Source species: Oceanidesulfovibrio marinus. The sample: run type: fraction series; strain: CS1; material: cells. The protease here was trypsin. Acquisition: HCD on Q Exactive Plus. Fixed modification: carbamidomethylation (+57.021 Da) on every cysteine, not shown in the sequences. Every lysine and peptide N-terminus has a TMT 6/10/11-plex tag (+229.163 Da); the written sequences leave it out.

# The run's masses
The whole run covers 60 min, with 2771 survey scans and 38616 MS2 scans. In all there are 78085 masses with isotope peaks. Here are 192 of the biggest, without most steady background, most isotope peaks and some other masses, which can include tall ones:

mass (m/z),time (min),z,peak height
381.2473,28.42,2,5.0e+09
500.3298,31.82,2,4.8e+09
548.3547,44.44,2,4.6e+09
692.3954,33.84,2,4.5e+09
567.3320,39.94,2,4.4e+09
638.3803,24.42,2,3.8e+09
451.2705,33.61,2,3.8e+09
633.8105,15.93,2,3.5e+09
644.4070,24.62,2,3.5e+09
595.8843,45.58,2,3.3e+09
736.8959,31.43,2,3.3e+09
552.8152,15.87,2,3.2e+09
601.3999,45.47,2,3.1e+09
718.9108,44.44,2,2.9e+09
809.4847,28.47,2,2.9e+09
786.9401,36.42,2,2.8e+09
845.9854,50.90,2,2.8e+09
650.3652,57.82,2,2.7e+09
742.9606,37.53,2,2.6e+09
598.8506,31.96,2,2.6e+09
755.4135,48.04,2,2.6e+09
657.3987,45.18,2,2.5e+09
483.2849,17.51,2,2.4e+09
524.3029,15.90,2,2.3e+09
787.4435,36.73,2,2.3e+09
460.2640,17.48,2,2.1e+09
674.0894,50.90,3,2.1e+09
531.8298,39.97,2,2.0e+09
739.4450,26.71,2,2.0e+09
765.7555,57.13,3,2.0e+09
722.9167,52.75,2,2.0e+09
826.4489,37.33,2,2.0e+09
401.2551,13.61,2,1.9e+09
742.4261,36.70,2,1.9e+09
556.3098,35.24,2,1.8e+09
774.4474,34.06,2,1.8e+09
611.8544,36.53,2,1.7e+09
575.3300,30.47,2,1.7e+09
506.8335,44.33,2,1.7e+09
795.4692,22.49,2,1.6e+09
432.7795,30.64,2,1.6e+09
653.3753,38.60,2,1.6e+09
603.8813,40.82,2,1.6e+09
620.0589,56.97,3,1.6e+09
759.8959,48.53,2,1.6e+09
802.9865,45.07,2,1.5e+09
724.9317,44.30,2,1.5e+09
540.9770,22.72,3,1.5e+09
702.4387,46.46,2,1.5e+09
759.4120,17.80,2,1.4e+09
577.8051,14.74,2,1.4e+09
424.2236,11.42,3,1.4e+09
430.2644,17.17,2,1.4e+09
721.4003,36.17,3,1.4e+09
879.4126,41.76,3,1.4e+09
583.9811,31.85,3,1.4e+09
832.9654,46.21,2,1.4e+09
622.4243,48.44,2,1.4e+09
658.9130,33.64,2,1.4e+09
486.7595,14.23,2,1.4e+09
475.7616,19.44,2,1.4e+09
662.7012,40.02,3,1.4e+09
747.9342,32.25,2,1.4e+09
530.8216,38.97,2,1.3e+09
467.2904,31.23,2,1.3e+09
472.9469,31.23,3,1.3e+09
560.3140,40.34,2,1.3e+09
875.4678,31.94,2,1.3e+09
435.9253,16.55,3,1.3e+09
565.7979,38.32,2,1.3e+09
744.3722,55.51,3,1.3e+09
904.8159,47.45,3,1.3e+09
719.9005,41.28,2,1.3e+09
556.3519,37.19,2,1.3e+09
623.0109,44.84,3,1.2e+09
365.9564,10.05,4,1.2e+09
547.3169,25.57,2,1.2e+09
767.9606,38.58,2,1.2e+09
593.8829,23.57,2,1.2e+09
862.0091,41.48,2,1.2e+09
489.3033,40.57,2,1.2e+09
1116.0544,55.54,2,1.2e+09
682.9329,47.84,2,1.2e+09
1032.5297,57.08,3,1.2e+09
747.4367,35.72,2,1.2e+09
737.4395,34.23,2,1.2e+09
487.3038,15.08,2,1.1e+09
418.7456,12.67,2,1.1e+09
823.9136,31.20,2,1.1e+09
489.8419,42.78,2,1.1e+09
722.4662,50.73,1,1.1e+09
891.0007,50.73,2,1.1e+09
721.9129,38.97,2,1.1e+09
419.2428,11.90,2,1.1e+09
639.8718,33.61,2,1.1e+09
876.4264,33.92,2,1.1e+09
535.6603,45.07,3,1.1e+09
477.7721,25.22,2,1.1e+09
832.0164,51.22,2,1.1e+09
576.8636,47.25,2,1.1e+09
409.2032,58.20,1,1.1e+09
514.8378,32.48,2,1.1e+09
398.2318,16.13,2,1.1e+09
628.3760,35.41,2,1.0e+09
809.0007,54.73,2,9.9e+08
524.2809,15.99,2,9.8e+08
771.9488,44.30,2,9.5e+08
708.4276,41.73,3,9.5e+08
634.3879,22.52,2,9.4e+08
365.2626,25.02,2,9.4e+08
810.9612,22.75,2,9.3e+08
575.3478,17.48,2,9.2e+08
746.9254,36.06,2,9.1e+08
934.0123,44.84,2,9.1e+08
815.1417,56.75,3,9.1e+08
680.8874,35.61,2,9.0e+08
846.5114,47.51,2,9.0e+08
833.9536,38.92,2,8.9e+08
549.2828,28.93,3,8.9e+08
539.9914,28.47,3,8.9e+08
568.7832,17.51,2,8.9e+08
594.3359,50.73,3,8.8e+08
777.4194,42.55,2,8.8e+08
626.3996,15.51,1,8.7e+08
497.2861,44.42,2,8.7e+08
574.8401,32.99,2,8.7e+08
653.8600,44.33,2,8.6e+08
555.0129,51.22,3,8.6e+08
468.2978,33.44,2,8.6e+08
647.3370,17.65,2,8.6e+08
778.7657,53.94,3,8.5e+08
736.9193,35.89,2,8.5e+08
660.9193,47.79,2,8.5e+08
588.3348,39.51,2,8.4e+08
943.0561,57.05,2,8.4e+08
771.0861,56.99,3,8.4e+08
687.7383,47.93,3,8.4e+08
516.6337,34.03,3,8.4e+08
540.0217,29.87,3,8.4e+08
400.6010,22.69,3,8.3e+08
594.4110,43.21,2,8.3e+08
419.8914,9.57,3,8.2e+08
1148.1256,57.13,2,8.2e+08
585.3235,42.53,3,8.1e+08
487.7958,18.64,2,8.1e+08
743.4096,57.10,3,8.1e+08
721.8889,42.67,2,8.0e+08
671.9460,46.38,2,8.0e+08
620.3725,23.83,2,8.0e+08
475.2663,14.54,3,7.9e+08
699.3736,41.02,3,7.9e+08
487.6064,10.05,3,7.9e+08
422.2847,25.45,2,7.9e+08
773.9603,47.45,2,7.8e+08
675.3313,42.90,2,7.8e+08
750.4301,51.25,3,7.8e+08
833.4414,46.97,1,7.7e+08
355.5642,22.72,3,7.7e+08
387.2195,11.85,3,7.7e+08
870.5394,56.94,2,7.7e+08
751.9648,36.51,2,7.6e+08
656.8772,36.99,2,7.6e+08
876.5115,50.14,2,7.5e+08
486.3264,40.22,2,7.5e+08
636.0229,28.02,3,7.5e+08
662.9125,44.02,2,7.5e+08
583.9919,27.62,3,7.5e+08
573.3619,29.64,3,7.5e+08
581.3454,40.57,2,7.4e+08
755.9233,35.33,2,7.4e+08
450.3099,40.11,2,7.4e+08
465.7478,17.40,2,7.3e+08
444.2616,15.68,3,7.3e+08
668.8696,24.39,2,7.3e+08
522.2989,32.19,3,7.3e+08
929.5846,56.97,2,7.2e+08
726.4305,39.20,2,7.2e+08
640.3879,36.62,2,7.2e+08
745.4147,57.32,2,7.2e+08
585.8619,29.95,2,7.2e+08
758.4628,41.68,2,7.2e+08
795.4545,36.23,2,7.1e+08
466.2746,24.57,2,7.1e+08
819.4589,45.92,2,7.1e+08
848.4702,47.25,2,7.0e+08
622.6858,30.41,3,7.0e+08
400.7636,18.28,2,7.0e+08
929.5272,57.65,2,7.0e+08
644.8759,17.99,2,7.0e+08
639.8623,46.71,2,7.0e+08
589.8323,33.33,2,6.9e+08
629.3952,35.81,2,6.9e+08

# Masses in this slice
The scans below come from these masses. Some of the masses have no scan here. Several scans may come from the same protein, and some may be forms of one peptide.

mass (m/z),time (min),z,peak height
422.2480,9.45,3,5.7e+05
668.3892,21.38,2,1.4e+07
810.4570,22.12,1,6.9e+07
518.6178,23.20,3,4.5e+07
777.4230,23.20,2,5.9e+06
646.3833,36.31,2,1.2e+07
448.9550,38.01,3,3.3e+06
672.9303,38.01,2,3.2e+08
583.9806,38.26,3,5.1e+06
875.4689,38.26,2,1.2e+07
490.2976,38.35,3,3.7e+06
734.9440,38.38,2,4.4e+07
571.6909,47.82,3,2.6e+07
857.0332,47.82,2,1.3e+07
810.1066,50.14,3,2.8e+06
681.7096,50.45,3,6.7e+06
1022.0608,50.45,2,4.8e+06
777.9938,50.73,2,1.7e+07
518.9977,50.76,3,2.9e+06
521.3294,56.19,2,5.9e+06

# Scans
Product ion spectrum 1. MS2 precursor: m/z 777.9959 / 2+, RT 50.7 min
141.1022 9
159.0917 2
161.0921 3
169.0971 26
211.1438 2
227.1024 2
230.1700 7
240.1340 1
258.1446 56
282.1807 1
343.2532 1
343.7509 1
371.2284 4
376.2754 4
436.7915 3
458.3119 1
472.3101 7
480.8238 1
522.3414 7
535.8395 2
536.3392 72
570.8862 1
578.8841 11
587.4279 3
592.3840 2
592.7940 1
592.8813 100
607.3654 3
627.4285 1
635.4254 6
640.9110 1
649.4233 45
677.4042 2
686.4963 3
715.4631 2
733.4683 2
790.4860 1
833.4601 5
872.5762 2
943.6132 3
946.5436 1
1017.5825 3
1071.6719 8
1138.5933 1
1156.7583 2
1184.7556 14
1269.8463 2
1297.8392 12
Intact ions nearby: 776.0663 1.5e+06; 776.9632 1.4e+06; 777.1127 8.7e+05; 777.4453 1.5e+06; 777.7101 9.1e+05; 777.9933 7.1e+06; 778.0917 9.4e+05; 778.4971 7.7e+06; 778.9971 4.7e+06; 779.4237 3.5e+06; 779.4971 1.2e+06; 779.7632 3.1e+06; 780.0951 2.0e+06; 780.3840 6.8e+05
Annotated peaks: 161.0921 = y2 +AA | 258.1446 = y3 +P | 371.2284 = y4 +L | 587.4279 = b1 +K | 686.4963 = b2 +V | 872.5762 = b3 +W | 943.6132 = b4 +A | 1071.6719 = b5 +Q | 536.3392 = b5 2+ | 1184.7556 = b6 +L | 592.8813 = b6 2+ | 1297.8392 = b7 +L | 649.4233 = b7 2+ | 733.4683 = b9 2+ +PA | 240.1340 = y3-H2O | 640.9110 = b7-NH3 2+ | 1156.7583 = a6 | 1269.8463 = a7 | 141.1022 = PA-CO internal | 169.0971 = PA internal | 211.1438 = LP internal | 282.1807 = LPA internal | 159.0917 = W immonium | 230.1700 = intact tag
Proposed sequence: KVWAQLLPAA
Confidence in the match: confident
Other contenders: -
Protein: YjbQ family protein (DQK91_13945, A0A6P1ZEQ6)

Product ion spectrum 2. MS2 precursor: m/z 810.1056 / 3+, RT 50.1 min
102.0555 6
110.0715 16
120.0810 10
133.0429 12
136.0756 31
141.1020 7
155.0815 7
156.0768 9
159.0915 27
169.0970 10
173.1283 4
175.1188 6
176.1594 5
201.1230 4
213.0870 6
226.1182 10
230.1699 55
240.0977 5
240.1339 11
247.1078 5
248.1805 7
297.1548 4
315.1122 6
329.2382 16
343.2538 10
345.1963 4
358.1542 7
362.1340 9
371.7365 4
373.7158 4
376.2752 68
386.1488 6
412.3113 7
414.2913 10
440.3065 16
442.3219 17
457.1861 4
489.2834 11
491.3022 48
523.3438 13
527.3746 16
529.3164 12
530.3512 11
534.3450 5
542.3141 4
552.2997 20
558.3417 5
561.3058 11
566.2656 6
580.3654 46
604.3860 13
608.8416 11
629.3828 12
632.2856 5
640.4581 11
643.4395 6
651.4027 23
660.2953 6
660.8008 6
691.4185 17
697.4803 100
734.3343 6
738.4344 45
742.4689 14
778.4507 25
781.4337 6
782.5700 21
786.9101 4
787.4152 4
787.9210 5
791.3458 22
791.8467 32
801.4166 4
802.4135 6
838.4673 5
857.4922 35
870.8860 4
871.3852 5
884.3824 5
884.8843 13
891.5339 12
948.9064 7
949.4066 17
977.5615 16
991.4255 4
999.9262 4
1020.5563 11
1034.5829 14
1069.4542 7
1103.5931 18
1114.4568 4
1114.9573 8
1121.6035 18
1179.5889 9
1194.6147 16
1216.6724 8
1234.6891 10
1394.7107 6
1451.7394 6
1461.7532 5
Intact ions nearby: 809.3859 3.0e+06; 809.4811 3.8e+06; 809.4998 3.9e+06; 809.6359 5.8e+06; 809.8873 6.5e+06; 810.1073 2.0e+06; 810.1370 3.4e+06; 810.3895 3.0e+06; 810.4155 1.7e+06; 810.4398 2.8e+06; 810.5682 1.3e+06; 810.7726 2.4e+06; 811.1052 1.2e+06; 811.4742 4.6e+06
Annotated peaks: 376.2752 = y1 +K | 523.3438 = y2 +F | 580.3654 = y3 +G | 651.4027 = y4 +A | 738.4344 = y5 +S | 977.5615 = y8 +PAA | 489.2834 = y8 2+ | 1034.5829 = y9 +G | 1194.6147 = y10 +C | 343.2538 = b1 +L | 558.3417 = b4 +GAS | 629.3828 = b5 +A | 742.4689 = b6 +L | 857.4922 = b7 +D | 1020.5563 = b8 +Y | 1121.6035 = b9 +T | 1234.6891 = b10 +I | 1394.7107 = b11 +C | 1451.7394 = b12 +G | 1103.5931 = b9-H2O | 1216.6724 = b10-H2O | 530.3512 = a4 | 226.1182 = GPA internal | 240.1339 = PAA internal | 297.1548 = GPAA internal | 315.1122 = CGP internal | 386.1488 = CGPA internal | 120.0810 = F immonium | 133.0429 = C(cam) immonium | 136.0756 = Y immonium | 230.1699 = intact tag
Proposed sequence: LGASALDYTICGPAASAGFK
Confidence in the match: confident
Other contenders: -
Protein: Molybdopterin oxidoreductase family protein (E8L03_08020, A0ABX6NGJ2)

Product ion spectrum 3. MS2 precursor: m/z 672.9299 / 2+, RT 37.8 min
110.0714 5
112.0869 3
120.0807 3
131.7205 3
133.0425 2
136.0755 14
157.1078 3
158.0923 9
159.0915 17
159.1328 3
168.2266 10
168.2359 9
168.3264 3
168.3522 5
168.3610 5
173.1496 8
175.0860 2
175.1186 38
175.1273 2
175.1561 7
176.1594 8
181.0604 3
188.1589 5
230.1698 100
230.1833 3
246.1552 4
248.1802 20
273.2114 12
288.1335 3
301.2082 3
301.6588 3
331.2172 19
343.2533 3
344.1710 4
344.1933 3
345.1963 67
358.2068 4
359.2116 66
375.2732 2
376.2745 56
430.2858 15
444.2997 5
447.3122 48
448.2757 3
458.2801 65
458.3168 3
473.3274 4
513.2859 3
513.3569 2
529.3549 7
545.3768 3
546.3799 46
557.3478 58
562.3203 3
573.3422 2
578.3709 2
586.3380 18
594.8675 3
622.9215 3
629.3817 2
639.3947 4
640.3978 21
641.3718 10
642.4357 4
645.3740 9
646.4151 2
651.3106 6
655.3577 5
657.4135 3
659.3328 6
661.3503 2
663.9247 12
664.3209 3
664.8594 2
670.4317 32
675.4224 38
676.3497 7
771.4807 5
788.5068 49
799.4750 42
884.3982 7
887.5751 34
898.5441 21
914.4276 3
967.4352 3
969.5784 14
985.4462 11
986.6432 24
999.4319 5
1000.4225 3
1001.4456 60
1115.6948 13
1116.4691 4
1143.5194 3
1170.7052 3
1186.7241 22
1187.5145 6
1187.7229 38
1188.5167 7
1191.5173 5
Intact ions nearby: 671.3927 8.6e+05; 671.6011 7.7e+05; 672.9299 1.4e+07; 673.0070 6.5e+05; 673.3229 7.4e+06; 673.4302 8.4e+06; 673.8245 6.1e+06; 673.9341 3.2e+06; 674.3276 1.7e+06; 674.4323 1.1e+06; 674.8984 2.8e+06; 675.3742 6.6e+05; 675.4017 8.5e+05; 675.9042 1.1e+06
Annotated peaks: 376.2745 = y1 +K | 447.3122 = y2 +A | 546.3799 = y3 +V | 675.4224 = y4 +E | 788.5068 = y5 +L | 887.5751 = y6 +V | 986.6432 = y7 +V | 359.2116 = b1 +E | 458.2801 = b2 +V | 557.3478 = b3 +V | 670.4317 = b4 +L | 799.4750 = b5 +E | 898.5441 = b6 +V | 969.5784 = b7 +A | 657.4135 = y4-H2O | 771.4807 = y5-NH3 | 331.2172 = a1 | 430.2858 = a2 | 529.3549 = a3 | 642.4357 = a4 | 663.9247 = prec-H2O 2+ | 230.1698 = intact tag
Proposed sequence: EVVLEVAK
Confidence in the match: confident
Other contenders: -
Protein: 3-isopropylmalate dehydrogenase (leuB, A0A6P1ZGP7)

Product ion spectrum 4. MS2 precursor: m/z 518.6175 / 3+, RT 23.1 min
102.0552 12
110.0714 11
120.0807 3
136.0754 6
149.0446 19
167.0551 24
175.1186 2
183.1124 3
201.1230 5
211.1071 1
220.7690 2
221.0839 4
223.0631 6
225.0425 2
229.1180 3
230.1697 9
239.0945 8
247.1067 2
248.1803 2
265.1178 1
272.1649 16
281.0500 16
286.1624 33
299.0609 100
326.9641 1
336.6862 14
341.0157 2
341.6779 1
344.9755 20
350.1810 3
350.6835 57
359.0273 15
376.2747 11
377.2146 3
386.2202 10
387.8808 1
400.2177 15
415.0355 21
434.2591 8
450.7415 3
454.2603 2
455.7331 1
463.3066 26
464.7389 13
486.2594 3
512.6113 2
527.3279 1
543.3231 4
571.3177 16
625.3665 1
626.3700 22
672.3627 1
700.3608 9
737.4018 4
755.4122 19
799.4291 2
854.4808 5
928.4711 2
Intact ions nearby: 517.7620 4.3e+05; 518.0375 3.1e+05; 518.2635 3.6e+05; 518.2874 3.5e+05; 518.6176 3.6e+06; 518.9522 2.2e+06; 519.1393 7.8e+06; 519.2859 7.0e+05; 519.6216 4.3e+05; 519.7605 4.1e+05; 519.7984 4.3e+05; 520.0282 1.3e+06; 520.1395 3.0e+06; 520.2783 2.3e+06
Annotated peaks: 376.2747 = y1 +K | 463.3066 = y2 +S | 626.3700 = y3 +Y | 755.4122 = y4 +E | 854.4808 = y5 +V | 434.2591 = b2 +FG | 571.3177 = b3 +H | 286.1624 = b3 2+ | 700.3608 = b4 +E | 350.6835 = b4 2+ | 799.4291 = b5 +V | 400.2177 = b5 2+ | 928.4711 = b6 +E | 464.7389 = b6 2+ | 737.4018 = y4-H2O | 341.6779 = b4-H2O 2+ | 455.7331 = b6-H2O 2+ | 543.3231 = a3 | 672.3627 = a4 | 512.6113 = prec-H2O 3+ | 201.1230 = EV-CO internal | 211.1071 = EV-H2O internal | 229.1180 = EV internal | 102.0552 = E immonium | 110.0714 = H immonium | 120.0807 = F immonium | 136.0754 = Y immonium | 230.1697 = intact tag
Proposed sequence: FGHEVEYSK
Confidence in the match: confident
Other contenders: -
Protein: 3-isopropylmalate dehydrogenase (leuB, A0A6P1ZGP7)

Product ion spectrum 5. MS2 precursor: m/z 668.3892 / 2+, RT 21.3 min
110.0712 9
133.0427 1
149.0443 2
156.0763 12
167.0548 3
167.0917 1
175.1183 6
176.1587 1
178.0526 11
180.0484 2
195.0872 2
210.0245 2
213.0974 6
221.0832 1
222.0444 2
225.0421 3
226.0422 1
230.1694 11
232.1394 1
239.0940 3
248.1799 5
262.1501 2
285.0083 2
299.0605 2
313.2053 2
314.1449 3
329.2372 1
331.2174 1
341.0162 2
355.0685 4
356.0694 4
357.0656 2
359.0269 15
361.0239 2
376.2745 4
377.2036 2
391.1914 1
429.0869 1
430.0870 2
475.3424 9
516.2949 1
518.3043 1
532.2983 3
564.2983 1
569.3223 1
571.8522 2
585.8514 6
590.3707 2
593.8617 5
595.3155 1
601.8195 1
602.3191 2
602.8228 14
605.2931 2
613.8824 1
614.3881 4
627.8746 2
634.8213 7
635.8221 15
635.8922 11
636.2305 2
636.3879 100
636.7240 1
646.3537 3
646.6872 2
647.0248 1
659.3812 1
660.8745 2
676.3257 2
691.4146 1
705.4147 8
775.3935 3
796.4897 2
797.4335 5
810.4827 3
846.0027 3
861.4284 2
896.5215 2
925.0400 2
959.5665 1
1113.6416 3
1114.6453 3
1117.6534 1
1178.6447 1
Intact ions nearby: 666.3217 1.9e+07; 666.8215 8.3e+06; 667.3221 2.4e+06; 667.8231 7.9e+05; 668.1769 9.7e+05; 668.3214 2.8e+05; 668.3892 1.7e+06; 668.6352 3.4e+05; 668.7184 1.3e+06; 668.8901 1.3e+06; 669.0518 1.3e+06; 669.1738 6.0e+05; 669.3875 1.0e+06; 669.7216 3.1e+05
Annotated peaks: 376.2745 = y1 +K | 475.3424 = y2 +V | 590.3707 = y3 +D | 959.5665 = y6 +QQI | 377.2036 = b1 +M(ox) | 861.4284 = b5 | 569.3223 = b3-CH4SO | 797.4335 = b5-CH4SO | 636.3879 = prec-CH4SO 2+ | 659.3812 = prec-H2O 2+ | 230.1694 = intact tag
Proposed sequence: M(ox)QQIDVK
Confidence in the match: probable
Other contenders: -
Protein: YjbQ family protein (DQK91_13945, A0A6P1ZEQ6)

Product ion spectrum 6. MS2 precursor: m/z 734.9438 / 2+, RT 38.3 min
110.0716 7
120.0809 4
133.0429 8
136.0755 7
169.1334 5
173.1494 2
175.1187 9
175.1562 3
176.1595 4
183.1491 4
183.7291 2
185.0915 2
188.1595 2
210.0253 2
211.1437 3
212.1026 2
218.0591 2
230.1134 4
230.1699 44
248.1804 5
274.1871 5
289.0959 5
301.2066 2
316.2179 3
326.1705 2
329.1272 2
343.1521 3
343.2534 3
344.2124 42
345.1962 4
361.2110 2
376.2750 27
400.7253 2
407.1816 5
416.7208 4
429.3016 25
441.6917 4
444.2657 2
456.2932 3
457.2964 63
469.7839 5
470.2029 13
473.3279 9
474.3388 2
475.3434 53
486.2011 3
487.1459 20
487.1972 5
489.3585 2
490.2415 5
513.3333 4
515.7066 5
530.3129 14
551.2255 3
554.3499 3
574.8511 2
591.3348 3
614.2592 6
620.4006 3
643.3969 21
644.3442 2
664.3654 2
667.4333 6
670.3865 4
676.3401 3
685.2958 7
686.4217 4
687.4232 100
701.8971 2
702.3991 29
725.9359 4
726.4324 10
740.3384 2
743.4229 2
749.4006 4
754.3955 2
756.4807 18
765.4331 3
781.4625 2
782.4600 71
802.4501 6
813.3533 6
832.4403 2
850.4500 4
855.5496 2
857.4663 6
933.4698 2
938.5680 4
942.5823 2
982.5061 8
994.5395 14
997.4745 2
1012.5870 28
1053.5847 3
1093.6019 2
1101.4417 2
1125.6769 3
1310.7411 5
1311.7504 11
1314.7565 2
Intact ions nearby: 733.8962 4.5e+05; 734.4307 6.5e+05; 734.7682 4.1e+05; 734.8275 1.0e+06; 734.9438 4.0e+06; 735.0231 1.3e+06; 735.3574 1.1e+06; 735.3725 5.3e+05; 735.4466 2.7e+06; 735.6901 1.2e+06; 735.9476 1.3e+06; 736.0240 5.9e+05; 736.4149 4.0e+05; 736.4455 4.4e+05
Annotated peaks: 376.2750 = y1 +K | 475.3434 = y2 +V | 687.4232 = y4 +PD | 802.4501 = y5 +D | 1012.5870 = y7 +PI | 1125.6769 = y8 +L | 344.2124 = b1 +N | 457.2964 = b2 +L | 554.3499 = b3 +P | 667.4333 = b4 +I | 782.4600 = b5 +D | 994.5395 = b7 +PD | 1093.6019 = b8 +V | 765.4331 = b5-NH3 | 316.2179 = a1 | 429.3016 = a2 | 725.9359 = prec-H2O 2+ | 726.4324 = prec-NH3 2+ | 183.1491 = LP-CO internal | 211.1437 = LP internal | 326.1705 = PID internal | 230.1699 = intact tag
Proposed sequence: NLPIDPDVK
Confidence in the match: confident
Other contenders: -
Protein: HDOD domain-containing protein (DQK91_00545, A0A6P1ZPL7)

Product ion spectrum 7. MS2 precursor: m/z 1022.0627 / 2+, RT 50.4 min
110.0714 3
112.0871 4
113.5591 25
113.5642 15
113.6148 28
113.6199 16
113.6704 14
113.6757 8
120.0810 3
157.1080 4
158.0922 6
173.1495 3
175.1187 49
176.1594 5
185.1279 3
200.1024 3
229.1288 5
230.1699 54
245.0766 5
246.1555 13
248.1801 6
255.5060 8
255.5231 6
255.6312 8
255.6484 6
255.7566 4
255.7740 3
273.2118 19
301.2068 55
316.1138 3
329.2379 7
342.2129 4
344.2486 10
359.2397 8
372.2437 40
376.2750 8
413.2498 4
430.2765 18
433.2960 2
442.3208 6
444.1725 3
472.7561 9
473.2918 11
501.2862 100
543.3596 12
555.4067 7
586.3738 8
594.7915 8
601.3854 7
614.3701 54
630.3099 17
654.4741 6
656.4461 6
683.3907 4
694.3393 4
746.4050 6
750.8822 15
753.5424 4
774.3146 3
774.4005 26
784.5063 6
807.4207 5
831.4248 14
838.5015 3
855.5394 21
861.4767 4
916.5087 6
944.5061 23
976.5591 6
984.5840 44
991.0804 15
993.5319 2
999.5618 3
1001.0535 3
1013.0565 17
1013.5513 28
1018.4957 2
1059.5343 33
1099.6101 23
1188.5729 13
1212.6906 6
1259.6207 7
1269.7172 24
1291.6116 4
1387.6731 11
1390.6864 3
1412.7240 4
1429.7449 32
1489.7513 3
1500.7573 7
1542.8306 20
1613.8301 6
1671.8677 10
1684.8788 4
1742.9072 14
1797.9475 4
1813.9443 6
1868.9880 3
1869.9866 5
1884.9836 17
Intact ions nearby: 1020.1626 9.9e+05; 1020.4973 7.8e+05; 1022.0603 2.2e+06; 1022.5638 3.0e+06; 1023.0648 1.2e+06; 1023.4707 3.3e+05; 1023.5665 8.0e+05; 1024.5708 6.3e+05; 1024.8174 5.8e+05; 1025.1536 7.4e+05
Annotated peaks: 175.1187 = y1 +R | 246.1555 = y2 +A | 359.2397 = y3 +L | 430.2765 = y4 +A | 543.3596 = y5 +I | 656.4461 = y6 +I | 784.5063 = y7 +Q | 855.5394 = y8 +A | 984.5840 = y9 +E | 1099.6101 = y10 +D | 1212.6906 = y11 +I | 1269.7172 = y12 +G | 1429.7449 = y13 +C | 1542.8306 = y14 +I | 1671.8677 = y15 +E | 1742.9072 = y16 +A | 301.2068 = b1 +A | 372.2437 = b2 +A | 501.2862 = b3 +E | 614.3701 = b4 +I | 774.4005 = b5 +C | 831.4248 = b6 +G | 944.5061 = b7 +I | 1059.5343 = b8 +D | 1188.5729 = b9 +E | 1259.6207 = b10 +A | 1387.6731 = b11 +Q | 1500.7573 = b12 +I | 1613.8301 = b13 +I | 1684.8788 = b14 +A | 1797.9475 = b15 +L | 1868.9880 = b16 +A | 157.1080 = y1-H2O | 158.0922 = y1-NH3 | 229.1288 = y2-NH3 | 342.2129 = y3-NH3 | 413.2498 = y4-NH3 | 1412.7240 = y13-NH3 | 273.2118 = a1 | 344.2486 = a2 | 473.2918 = a3 | 586.3738 = a4 | 746.4050 = a5 | 916.5087 = a7 | 1013.0565 = prec-H2O 2+ | 1013.5513 = prec-NH3 2+ | 185.1279 = IA internal | 200.1024 = AQ internal | 245.0766 = DE internal | 316.1138 = DEA internal | 444.1725 = DEAQ internal | 112.0871 = R-NH3 immonium | 230.1699 = intact tag | 1869.9866 = b16 iso1
Proposed sequence: AAEICGIDEAQIIALAR
Confidence in the match: confident
Other contenders: -
Protein: Molybdopterin oxidoreductase family protein (E8L03_08020, A0ABX6NGJ2)

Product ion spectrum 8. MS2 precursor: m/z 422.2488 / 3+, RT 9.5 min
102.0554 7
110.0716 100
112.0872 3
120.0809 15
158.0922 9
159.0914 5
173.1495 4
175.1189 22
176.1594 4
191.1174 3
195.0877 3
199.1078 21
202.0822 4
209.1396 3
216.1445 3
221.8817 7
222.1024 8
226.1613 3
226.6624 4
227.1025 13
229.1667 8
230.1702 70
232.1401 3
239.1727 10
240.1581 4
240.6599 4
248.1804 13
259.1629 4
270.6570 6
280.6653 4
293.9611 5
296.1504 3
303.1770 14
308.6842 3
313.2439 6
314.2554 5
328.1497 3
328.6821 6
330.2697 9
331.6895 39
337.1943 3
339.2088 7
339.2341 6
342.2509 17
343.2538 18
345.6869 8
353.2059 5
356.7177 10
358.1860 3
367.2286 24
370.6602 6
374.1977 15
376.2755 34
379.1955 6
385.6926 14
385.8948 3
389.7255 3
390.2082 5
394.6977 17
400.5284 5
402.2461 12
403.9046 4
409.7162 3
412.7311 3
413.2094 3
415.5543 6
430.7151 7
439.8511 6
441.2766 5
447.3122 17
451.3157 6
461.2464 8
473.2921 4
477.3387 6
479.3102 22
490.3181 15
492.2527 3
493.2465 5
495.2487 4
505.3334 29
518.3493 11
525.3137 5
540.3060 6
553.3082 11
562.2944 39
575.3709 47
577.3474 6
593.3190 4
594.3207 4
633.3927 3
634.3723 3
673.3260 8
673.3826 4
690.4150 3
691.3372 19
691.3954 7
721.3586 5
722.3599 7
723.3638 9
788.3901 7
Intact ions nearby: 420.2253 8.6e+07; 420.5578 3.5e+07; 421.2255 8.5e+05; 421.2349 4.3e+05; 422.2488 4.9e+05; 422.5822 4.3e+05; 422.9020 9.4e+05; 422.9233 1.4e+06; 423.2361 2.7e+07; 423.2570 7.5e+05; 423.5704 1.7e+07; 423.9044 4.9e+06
Annotated peaks: 376.2755 = y1 +K | 447.3122 = y2 +A | 518.3493 = y3 +A | 575.3709 = y4 +G | 356.7177 = y5 2+ +H | 367.2286 = b1 +H | 553.3082 = b2 +W | 345.6869 = b3 2+ +H | 374.1977 = b4 2+ +G | 409.7162 = b5 2+ +A | 339.2341 = a1 | 525.3137 = a2 | 110.0716 = H immonium | 159.0914 = W immonium | 230.1702 = intact tag
Proposed sequence: HWHGAAK
Confidence in the match: confident
Other contenders: -
Protein: Cupin domain-containing protein (E8L03_01935, A0ABX6NAZ7)
Further peaks fit a co-eluting peptide: IHPETATNR/3 at m/z 423.24, with 175.1189 = y1 | 390.2082 = y3 | 461.2464 = y4 | 562.2944 = y5 | 691.3372 = y6 | 788.3901 = y7

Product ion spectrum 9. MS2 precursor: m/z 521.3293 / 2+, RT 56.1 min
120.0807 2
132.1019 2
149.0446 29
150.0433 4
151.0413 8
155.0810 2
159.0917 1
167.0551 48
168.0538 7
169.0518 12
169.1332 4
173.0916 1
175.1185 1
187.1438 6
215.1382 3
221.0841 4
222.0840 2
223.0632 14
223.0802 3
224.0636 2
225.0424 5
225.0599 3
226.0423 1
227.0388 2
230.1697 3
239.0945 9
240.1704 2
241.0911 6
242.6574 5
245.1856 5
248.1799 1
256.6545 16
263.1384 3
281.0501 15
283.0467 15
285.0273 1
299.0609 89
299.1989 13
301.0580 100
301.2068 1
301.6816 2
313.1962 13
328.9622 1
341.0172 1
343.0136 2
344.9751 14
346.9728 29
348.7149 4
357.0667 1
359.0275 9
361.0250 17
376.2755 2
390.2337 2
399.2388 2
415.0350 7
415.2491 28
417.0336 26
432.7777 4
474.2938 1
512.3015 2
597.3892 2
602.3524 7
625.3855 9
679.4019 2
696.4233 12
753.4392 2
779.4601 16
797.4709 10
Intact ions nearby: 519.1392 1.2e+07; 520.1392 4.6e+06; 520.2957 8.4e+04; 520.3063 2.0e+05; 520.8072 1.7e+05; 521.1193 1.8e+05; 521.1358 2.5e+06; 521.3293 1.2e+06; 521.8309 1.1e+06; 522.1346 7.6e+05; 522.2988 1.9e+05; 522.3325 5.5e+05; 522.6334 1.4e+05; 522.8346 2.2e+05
Annotated peaks: 132.1019 = y1 +L | 245.1856 = y2 +I | 301.2068 = b1 +A | 415.2491 = b2 +N | 512.3015 = b3 +P | 625.3855 = b4 +L | 696.4233 = b5 +A | 797.4709 = b6 +T | 679.4019 = b5-NH3 | 779.4601 = b6-H2O | 597.3892 = a4 | 230.1697 = intact tag
Proposed sequence: ANPLATIL
Confidence in the match: probable
Other contenders: -
Protein: 3-isopropylmalate dehydrogenase (leuB, A0A6P1ZGP7)

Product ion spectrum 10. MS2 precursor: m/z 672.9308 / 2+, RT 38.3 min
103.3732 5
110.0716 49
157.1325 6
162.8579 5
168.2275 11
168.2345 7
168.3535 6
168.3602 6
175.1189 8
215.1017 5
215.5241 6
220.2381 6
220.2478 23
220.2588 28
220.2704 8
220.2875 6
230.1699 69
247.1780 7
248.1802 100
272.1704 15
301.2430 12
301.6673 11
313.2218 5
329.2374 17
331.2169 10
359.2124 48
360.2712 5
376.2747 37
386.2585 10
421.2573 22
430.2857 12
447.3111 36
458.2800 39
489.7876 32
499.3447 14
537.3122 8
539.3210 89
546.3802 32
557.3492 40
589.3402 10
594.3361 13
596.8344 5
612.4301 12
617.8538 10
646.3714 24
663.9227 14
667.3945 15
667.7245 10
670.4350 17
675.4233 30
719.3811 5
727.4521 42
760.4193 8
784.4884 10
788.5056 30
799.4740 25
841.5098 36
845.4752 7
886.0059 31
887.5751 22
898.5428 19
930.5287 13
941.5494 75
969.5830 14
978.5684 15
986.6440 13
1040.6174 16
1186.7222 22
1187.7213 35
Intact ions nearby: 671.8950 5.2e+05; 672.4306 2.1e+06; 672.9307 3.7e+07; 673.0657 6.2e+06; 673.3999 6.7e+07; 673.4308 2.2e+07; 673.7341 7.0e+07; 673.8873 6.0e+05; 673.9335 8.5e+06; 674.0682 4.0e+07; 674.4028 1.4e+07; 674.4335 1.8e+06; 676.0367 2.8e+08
The same precursor as scan 3. Recurring here: scan 3's b7, y1, y2, y3, y4, y5, y6 and y7.
Annotated peaks: 376.2747 = y1 +K | 447.3111 = y2 +A | 546.3802 = y3 +V | 675.4233 = y4 +E | 788.5056 = y5 +L | 887.5751 = y6 +V | 986.6440 = y7 +V | 359.2124 = b1 +E | 458.2800 = b2 +V | 557.3492 = b3 +V | 670.4350 = b4 +L | 799.4740 = b5 +E | 898.5428 = b6 +V | 969.5830 = b7 +A | 331.2169 = a1 | 430.2857 = a2 | 663.9227 = prec-H2O 2+ | 230.1699 = intact tag
Proposed sequence: EVVLEVAK
Confidence in the match: confident
Other contenders: -
Protein: 3-isopropylmalate dehydrogenase (leuB, A0A6P1ZGP7)

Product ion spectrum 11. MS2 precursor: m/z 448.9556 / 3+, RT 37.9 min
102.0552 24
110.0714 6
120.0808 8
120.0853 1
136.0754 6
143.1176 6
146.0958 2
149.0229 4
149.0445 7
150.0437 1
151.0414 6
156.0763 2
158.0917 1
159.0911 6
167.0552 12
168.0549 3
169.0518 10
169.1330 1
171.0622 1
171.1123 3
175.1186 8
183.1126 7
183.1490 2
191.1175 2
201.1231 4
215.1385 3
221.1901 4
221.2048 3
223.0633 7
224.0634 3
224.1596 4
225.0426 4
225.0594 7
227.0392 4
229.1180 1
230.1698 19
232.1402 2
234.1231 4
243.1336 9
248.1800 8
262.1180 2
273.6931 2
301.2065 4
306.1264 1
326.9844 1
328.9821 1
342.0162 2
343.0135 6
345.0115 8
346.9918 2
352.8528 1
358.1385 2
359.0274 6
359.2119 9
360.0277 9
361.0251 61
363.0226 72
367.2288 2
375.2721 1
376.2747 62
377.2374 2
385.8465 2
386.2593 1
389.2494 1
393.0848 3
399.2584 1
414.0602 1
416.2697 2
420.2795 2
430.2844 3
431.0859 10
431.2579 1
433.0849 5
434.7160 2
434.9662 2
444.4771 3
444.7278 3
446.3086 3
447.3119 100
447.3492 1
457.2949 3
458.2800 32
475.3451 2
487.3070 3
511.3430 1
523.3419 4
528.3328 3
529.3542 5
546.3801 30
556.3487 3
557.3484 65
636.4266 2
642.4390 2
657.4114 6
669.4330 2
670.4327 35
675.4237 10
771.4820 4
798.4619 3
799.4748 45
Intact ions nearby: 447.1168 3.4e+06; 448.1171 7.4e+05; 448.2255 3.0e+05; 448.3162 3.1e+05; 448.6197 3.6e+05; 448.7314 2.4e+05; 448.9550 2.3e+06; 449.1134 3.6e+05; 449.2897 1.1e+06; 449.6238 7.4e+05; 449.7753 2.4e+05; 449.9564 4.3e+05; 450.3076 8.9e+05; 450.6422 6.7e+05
The same neutral mass as scan 3, at another charge and at about the same time. Recurring here: that scan's b2, b3, b4, b5, y1, y2, y3 and y4.
Annotated peaks: 376.2747 = y1 +K | 447.3119 = y2 +A | 224.1596 = y2 2+ | 546.3801 = y3 +V | 273.6931 = y3 2+ | 675.4237 = y4 +E | 359.2119 = b1 +E | 458.2800 = b2 +V | 557.3484 = b3 +V | 670.4327 = b4 +L | 799.4748 = b5 +E | 657.4114 = y4-H2O | 771.4820 = y5-NH3 | 430.2844 = a2 | 529.3542 = a3 | 642.4390 = a4 | 143.1176 = VA-CO internal | 171.1123 = VA internal | 201.1231 = EV-CO internal | 215.1385 = LE-CO internal | 229.1180 = EV internal | 243.1336 = LE internal | 102.0552 = E immonium | 230.1698 = intact tag
Proposed sequence: EVVLEVAK
Confidence in the match: confident
Other contenders: -
Protein: 3-isopropylmalate dehydrogenase (leuB, A0A6P1ZGP7)

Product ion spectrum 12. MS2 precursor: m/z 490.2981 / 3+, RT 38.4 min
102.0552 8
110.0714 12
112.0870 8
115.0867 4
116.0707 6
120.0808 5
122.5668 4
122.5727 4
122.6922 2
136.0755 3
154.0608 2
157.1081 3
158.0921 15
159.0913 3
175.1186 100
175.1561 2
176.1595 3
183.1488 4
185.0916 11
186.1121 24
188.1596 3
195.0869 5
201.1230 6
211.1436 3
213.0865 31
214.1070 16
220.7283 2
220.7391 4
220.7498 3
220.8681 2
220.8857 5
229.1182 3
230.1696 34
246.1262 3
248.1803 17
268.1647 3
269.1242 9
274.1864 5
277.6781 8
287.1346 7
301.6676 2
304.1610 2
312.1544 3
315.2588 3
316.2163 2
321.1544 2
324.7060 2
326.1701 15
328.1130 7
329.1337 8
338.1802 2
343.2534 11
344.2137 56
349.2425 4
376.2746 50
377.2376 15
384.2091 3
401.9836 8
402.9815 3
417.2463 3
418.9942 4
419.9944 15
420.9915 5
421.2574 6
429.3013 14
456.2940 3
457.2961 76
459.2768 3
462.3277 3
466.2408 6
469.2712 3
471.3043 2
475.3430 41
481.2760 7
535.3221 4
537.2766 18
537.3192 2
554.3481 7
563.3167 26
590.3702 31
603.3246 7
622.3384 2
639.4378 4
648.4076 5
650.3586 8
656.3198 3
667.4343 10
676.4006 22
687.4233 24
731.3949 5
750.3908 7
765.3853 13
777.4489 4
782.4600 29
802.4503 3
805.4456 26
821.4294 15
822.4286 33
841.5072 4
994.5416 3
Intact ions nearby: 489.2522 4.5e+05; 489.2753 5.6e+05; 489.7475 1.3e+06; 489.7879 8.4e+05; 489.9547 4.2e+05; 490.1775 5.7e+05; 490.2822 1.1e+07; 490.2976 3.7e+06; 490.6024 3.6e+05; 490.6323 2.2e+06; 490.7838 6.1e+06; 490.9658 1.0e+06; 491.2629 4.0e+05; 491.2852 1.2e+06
Same neutral mass as scan 6, in a different charge state and at about the same time. Shared peaks include that scan's b3, b4, b5, b7, y1, y2, y4 and y5.
Annotated peaks: 376.2746 = y1 +K | 475.3430 = y2 +V | 590.3702 = y3 +D | 687.4233 = y4 +P | 802.4503 = y5 +D | 344.2137 = b1 +N | 457.2961 = b2 +L | 554.3481 = b3 +P | 667.4343 = b4 +I | 782.4600 = b5 +D | 994.5416 = b7 +PD | 537.3192 = b3-NH3 | 316.2163 = a1 | 429.3013 = a2 | 639.4378 = a4 | 312.1544 = PDV internal | 326.1701 = PID internal | 328.1130 = DPD internal | 230.1696 = intact tag
Proposed sequence: NLPIDPDVK
Confidence in the match: confident
Other contenders: -
Protein: HDOD domain-containing protein (DQK91_00545, A0A6P1ZPL7)

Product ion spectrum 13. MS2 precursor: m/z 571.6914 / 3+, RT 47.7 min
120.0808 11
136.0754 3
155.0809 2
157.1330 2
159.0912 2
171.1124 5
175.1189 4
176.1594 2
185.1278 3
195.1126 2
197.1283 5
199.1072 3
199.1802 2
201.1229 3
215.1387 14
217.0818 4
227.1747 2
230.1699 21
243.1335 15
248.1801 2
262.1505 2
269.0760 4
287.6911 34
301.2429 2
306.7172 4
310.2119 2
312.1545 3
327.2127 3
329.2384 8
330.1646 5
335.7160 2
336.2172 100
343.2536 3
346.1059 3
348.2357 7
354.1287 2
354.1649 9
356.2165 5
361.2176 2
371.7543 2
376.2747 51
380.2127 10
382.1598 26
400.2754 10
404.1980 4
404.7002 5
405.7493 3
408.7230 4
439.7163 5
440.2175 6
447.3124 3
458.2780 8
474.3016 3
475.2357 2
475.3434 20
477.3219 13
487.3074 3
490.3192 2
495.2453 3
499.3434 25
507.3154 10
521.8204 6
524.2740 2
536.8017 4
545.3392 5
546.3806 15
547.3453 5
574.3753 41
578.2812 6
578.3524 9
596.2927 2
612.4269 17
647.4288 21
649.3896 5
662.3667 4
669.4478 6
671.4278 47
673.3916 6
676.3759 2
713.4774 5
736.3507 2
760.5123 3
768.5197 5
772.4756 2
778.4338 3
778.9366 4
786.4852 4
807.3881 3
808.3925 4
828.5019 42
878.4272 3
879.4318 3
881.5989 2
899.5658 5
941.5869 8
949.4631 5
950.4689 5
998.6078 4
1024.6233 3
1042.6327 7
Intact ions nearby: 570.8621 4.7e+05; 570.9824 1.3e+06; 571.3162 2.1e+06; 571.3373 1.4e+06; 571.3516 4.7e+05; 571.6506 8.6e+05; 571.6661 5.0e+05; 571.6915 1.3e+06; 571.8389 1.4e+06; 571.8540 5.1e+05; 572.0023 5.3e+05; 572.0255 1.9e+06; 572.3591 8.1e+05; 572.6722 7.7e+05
Annotated peaks: 376.2747 = y1 +K | 477.3219 = y2 +T | 574.3753 = y3 +P | 287.6911 = y3 2+ | 671.4278 = y4 +P | 336.2172 = y4 2+ | 772.4756 = y5 +T | 329.2384 = b1 +V | 400.2754 = b2 +A | 499.3434 = b3 +V | 612.4269 = b4 +L | 713.4774 = b5 +T | 828.5019 = b6 +D | 941.5869 = b7 +L | 1042.6327 = b8 +T | 327.2127 = y4-H2O 2+ | 1024.6233 = b8-H2O | 301.2429 = a1 | 171.1124 = AV internal | 195.1126 = PP internal | 197.1283 = LT-H2O internal | 199.1072 = TP internal | 215.1387 = LT internal | 217.0818 = TD internal | 312.1545 = LTD-H2O internal | 330.1646 = LTD internal | 230.1699 = intact tag
Proposed sequence: VAVLTDLTPPTK
Confidence in the match: confident
Other contenders: -
Protein: HDOD domain-containing protein (DQK91_00545, A0A6P1ZPL7)

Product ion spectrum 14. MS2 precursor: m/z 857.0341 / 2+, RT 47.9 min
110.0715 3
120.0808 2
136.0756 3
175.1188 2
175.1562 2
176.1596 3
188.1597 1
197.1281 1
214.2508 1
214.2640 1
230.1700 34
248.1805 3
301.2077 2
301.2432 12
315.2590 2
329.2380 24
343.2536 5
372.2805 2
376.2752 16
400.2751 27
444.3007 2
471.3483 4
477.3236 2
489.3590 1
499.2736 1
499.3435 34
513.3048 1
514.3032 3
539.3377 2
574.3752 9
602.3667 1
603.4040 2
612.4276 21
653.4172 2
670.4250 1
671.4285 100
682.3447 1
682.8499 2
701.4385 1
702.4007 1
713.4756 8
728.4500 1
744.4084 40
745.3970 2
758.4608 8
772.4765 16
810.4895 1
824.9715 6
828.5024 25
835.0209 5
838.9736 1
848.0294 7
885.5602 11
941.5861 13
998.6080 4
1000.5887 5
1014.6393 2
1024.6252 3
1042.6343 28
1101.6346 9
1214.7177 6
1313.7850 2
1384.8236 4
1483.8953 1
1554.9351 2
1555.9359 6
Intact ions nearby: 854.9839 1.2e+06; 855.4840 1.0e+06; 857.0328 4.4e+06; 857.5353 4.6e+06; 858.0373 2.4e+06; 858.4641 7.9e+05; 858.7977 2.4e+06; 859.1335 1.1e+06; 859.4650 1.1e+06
Same neutral mass as scan 13, in a different charge state and at about the same time. The peaks in common include that scan's b6, b7, b8, y1, y2, y3, y4 and y5.
Annotated peaks: 376.2752 = y1 +K | 477.3236 = y2 +T | 574.3752 = y3 +P | 671.4285 = y4 +P | 772.4765 = y5 +T | 885.5602 = y6 +L | 1000.5887 = y7 +D | 1101.6346 = y8 +T | 1214.7177 = y9 +L | 1313.7850 = y10 +V | 1384.8236 = y11 +A | 329.2380 = b1 +V | 400.2751 = b2 +A | 499.3435 = b3 +V | 612.4276 = b4 +L | 713.4756 = b5 +T | 828.5024 = b6 +D | 941.5861 = b7 +L | 1042.6343 = b8 +T | 653.4172 = y4-H2O | 810.4895 = b6-H2O | 1024.6252 = b8-H2O | 301.2432 = a1 | 372.2805 = a2 | 471.3483 = a3 | 1014.6393 = a8 | 848.0294 = prec-H2O 2+ | 230.1700 = intact tag
Proposed sequence: VAVLTDLTPPTK
Confidence in the match: confident
Other contenders: -
Protein: HDOD domain-containing protein (DQK91_00545, A0A6P1ZPL7)

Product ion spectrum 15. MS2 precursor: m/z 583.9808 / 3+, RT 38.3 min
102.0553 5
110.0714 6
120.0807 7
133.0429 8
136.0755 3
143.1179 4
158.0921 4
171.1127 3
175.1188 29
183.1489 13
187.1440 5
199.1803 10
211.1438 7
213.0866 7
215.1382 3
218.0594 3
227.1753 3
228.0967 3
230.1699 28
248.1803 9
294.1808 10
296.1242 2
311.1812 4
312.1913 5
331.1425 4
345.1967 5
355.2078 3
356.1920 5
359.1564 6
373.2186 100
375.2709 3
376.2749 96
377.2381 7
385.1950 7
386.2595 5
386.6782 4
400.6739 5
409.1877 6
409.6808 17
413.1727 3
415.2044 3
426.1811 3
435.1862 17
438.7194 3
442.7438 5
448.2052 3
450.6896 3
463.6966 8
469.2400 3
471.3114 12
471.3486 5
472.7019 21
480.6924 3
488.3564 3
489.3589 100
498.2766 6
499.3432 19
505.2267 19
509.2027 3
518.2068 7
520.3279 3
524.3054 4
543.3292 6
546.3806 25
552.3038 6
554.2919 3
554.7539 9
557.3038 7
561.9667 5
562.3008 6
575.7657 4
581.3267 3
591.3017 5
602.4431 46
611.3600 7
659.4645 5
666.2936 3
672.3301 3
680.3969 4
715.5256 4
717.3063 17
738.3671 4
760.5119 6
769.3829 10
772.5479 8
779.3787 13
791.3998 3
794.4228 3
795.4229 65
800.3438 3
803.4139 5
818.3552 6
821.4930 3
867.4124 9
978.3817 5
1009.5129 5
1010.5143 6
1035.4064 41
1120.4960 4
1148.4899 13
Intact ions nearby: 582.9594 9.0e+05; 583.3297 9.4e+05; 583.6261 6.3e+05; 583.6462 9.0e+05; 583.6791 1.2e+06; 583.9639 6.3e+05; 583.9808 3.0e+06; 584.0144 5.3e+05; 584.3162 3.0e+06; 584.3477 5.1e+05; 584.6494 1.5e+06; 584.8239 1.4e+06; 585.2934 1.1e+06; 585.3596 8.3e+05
Annotated peaks: 376.2749 = y1 +K | 489.3589 = y2 +I | 602.4431 = y3 +L | 715.5256 = y4 +L | 772.5479 = y5 +G | 345.1967 = b1 +D | 505.2267 = b2 +C | 717.3063 = b4 +PD | 818.3552 = b5 +T | 978.3817 = b6 +C | 1035.4064 = b7 +G | 1148.4899 = b8 +L | 471.3486 = y2-H2O | 800.3438 = b5-H2O | 1120.4960 = a8 | 331.1425 = CGL internal | 133.0429 = C(cam) immonium | 230.1699 = intact tag
Proposed sequence: DCPDTCGLLIK
Confidence in the match: confident
Other contenders: -
Protein: Molybdopterin oxidoreductase family protein (E8L03_08020, A0ABX6NGJ2)
Further peaks fit a co-eluting peptide: FFGVDPTR/2 at m/z 584.32, with 175.1188 = y1 | 373.2186 = y3 | 524.3054 = b2 | 581.3267 = b3 | 680.3969 = b4 | 791.3998 = y7 | 795.4229 = b5

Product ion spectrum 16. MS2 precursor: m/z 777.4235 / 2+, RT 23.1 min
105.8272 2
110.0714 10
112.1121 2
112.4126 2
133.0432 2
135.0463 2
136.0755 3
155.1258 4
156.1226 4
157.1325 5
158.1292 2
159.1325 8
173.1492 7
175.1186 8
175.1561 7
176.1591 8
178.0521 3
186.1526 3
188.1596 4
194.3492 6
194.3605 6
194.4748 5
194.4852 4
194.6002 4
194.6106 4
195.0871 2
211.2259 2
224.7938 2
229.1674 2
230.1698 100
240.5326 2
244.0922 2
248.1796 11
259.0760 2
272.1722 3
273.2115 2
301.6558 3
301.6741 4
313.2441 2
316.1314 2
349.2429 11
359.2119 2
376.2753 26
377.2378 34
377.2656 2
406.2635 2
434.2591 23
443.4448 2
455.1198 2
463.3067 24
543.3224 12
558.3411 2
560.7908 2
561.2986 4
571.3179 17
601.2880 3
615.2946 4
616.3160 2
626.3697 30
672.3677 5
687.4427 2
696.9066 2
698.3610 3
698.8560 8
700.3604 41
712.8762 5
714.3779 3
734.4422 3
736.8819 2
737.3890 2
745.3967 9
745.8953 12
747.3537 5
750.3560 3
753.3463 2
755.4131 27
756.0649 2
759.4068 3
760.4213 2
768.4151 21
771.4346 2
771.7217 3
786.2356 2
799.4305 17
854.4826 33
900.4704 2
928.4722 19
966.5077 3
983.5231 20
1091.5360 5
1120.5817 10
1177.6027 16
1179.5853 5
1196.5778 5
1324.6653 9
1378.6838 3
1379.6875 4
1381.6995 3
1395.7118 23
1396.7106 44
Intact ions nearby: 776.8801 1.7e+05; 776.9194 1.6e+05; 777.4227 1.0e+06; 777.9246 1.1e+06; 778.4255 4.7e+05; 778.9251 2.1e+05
The same neutral mass as scan 4, at another charge and at about the same time. Recurring here: that scan's b4, b5, b6, y1, y2, y3, y4 and y5.
Annotated peaks: 376.2753 = y1 +K | 463.3067 = y2 +S | 626.3697 = y3 +Y | 755.4131 = y4 +E | 854.4826 = y5 +V | 983.5231 = y6 +E | 1120.5817 = y7 +H | 560.7908 = y7 2+ | 1177.6027 = y8 +G | 377.2378 = b1 +F | 434.2591 = b2 +G | 571.3179 = b3 +H | 700.3604 = b4 +E | 799.4305 = b5 +V | 928.4722 = b6 +E | 1091.5360 = b7 +Y | 349.2429 = a1 | 406.2635 = a2 | 543.3224 = a3 | 672.3677 = a4 | 771.4346 = a5 | 900.4704 = a6 | 768.4151 = prec-H2O 2+ | 195.0871 = GH internal | 110.0714 = H immonium | 136.0755 = Y immonium | 230.1698 = intact tag
Proposed sequence: FGHEVEYSK
Confidence in the match: confident
Other contenders: -
Protein: 3-isopropylmalate dehydrogenase (leuB, A0A6P1ZGP7)

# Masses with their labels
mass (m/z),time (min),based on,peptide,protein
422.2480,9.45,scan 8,HWHGAAK,Cupin domain-containing protein (A0ABX6NAZ7)
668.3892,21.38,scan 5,M(ox)QQIDVK,YjbQ family protein (A0A6P1ZEQ6)
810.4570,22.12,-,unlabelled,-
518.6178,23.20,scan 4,FGHEVEYSK,leuB
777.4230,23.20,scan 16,FGHEVEYSK,leuB
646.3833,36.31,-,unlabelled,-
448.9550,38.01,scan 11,EVVLEVAK,leuB
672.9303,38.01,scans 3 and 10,EVVLEVAK,leuB
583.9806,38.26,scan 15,DCPDTCGLLIK,Molybdopterin oxidoreductase family protein (A0ABX6NGJ2)
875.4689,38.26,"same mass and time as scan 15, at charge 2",DCPDTCGLLIK,Molybdopterin oxidoreductase family protein (A0ABX6NGJ2)
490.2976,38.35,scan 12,NLPIDPDVK,HDOD domain-containing protein (A0A6P1ZPL7)
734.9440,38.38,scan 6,NLPIDPDVK,HDOD domain-containing protein (A0A6P1ZPL7)
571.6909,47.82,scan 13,VAVLTDLTPPTK,HDOD domain-containing protein (A0A6P1ZPL7)
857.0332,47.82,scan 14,VAVLTDLTPPTK,HDOD domain-containing protein (A0A6P1ZPL7)
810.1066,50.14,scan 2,LGASALDYTICGPAASAGFK,Molybdopterin oxidoreductase family protein (A0ABX6NGJ2)
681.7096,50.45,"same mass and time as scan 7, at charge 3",AAEICGIDEAQIIALAR,Molybdopterin oxidoreductase family protein (A0ABX6NGJ2)
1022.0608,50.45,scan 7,AAEICGIDEAQIIALAR,Molybdopterin oxidoreductase family protein (A0ABX6NGJ2)
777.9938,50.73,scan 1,KVWAQLLPAA,YjbQ family protein (A0A6P1ZEQ6)
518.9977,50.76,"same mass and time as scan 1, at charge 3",KVWAQLLPAA,YjbQ family protein (A0A6P1ZEQ6)
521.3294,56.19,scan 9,ANPLATIL,leuB

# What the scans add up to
- Scans 1 and 5: 2 peptides of YjbQ family protein (DQK91_13945, A0A6P1ZEQ6). These scans cover residues 1-7 and 123-132 of its 132 residues.
- Scans 2, 7 and 15: 3 peptides of Molybdopterin oxidoreductase family protein (E8L03_08020, A0ABX6NGJ2). These scans cover residues 10-20, 126-145 and 262-278 of its 673 residues.
- Scans 3, 4, 9, 10, 11 and 16: 3 peptides of 3-isopropylmalate dehydrogenase (leuB, A0A6P1ZGP7). These scans cover residues 32-40, 204-211 and 293-300 of its 358 residues.
- Scans 6, 12, 13 and 14: 2 peptides of HDOD domain-containing protein (DQK91_00545, A0A6P1ZPL7). These scans cover residues 279-290 and 345-353 of its 414 residues.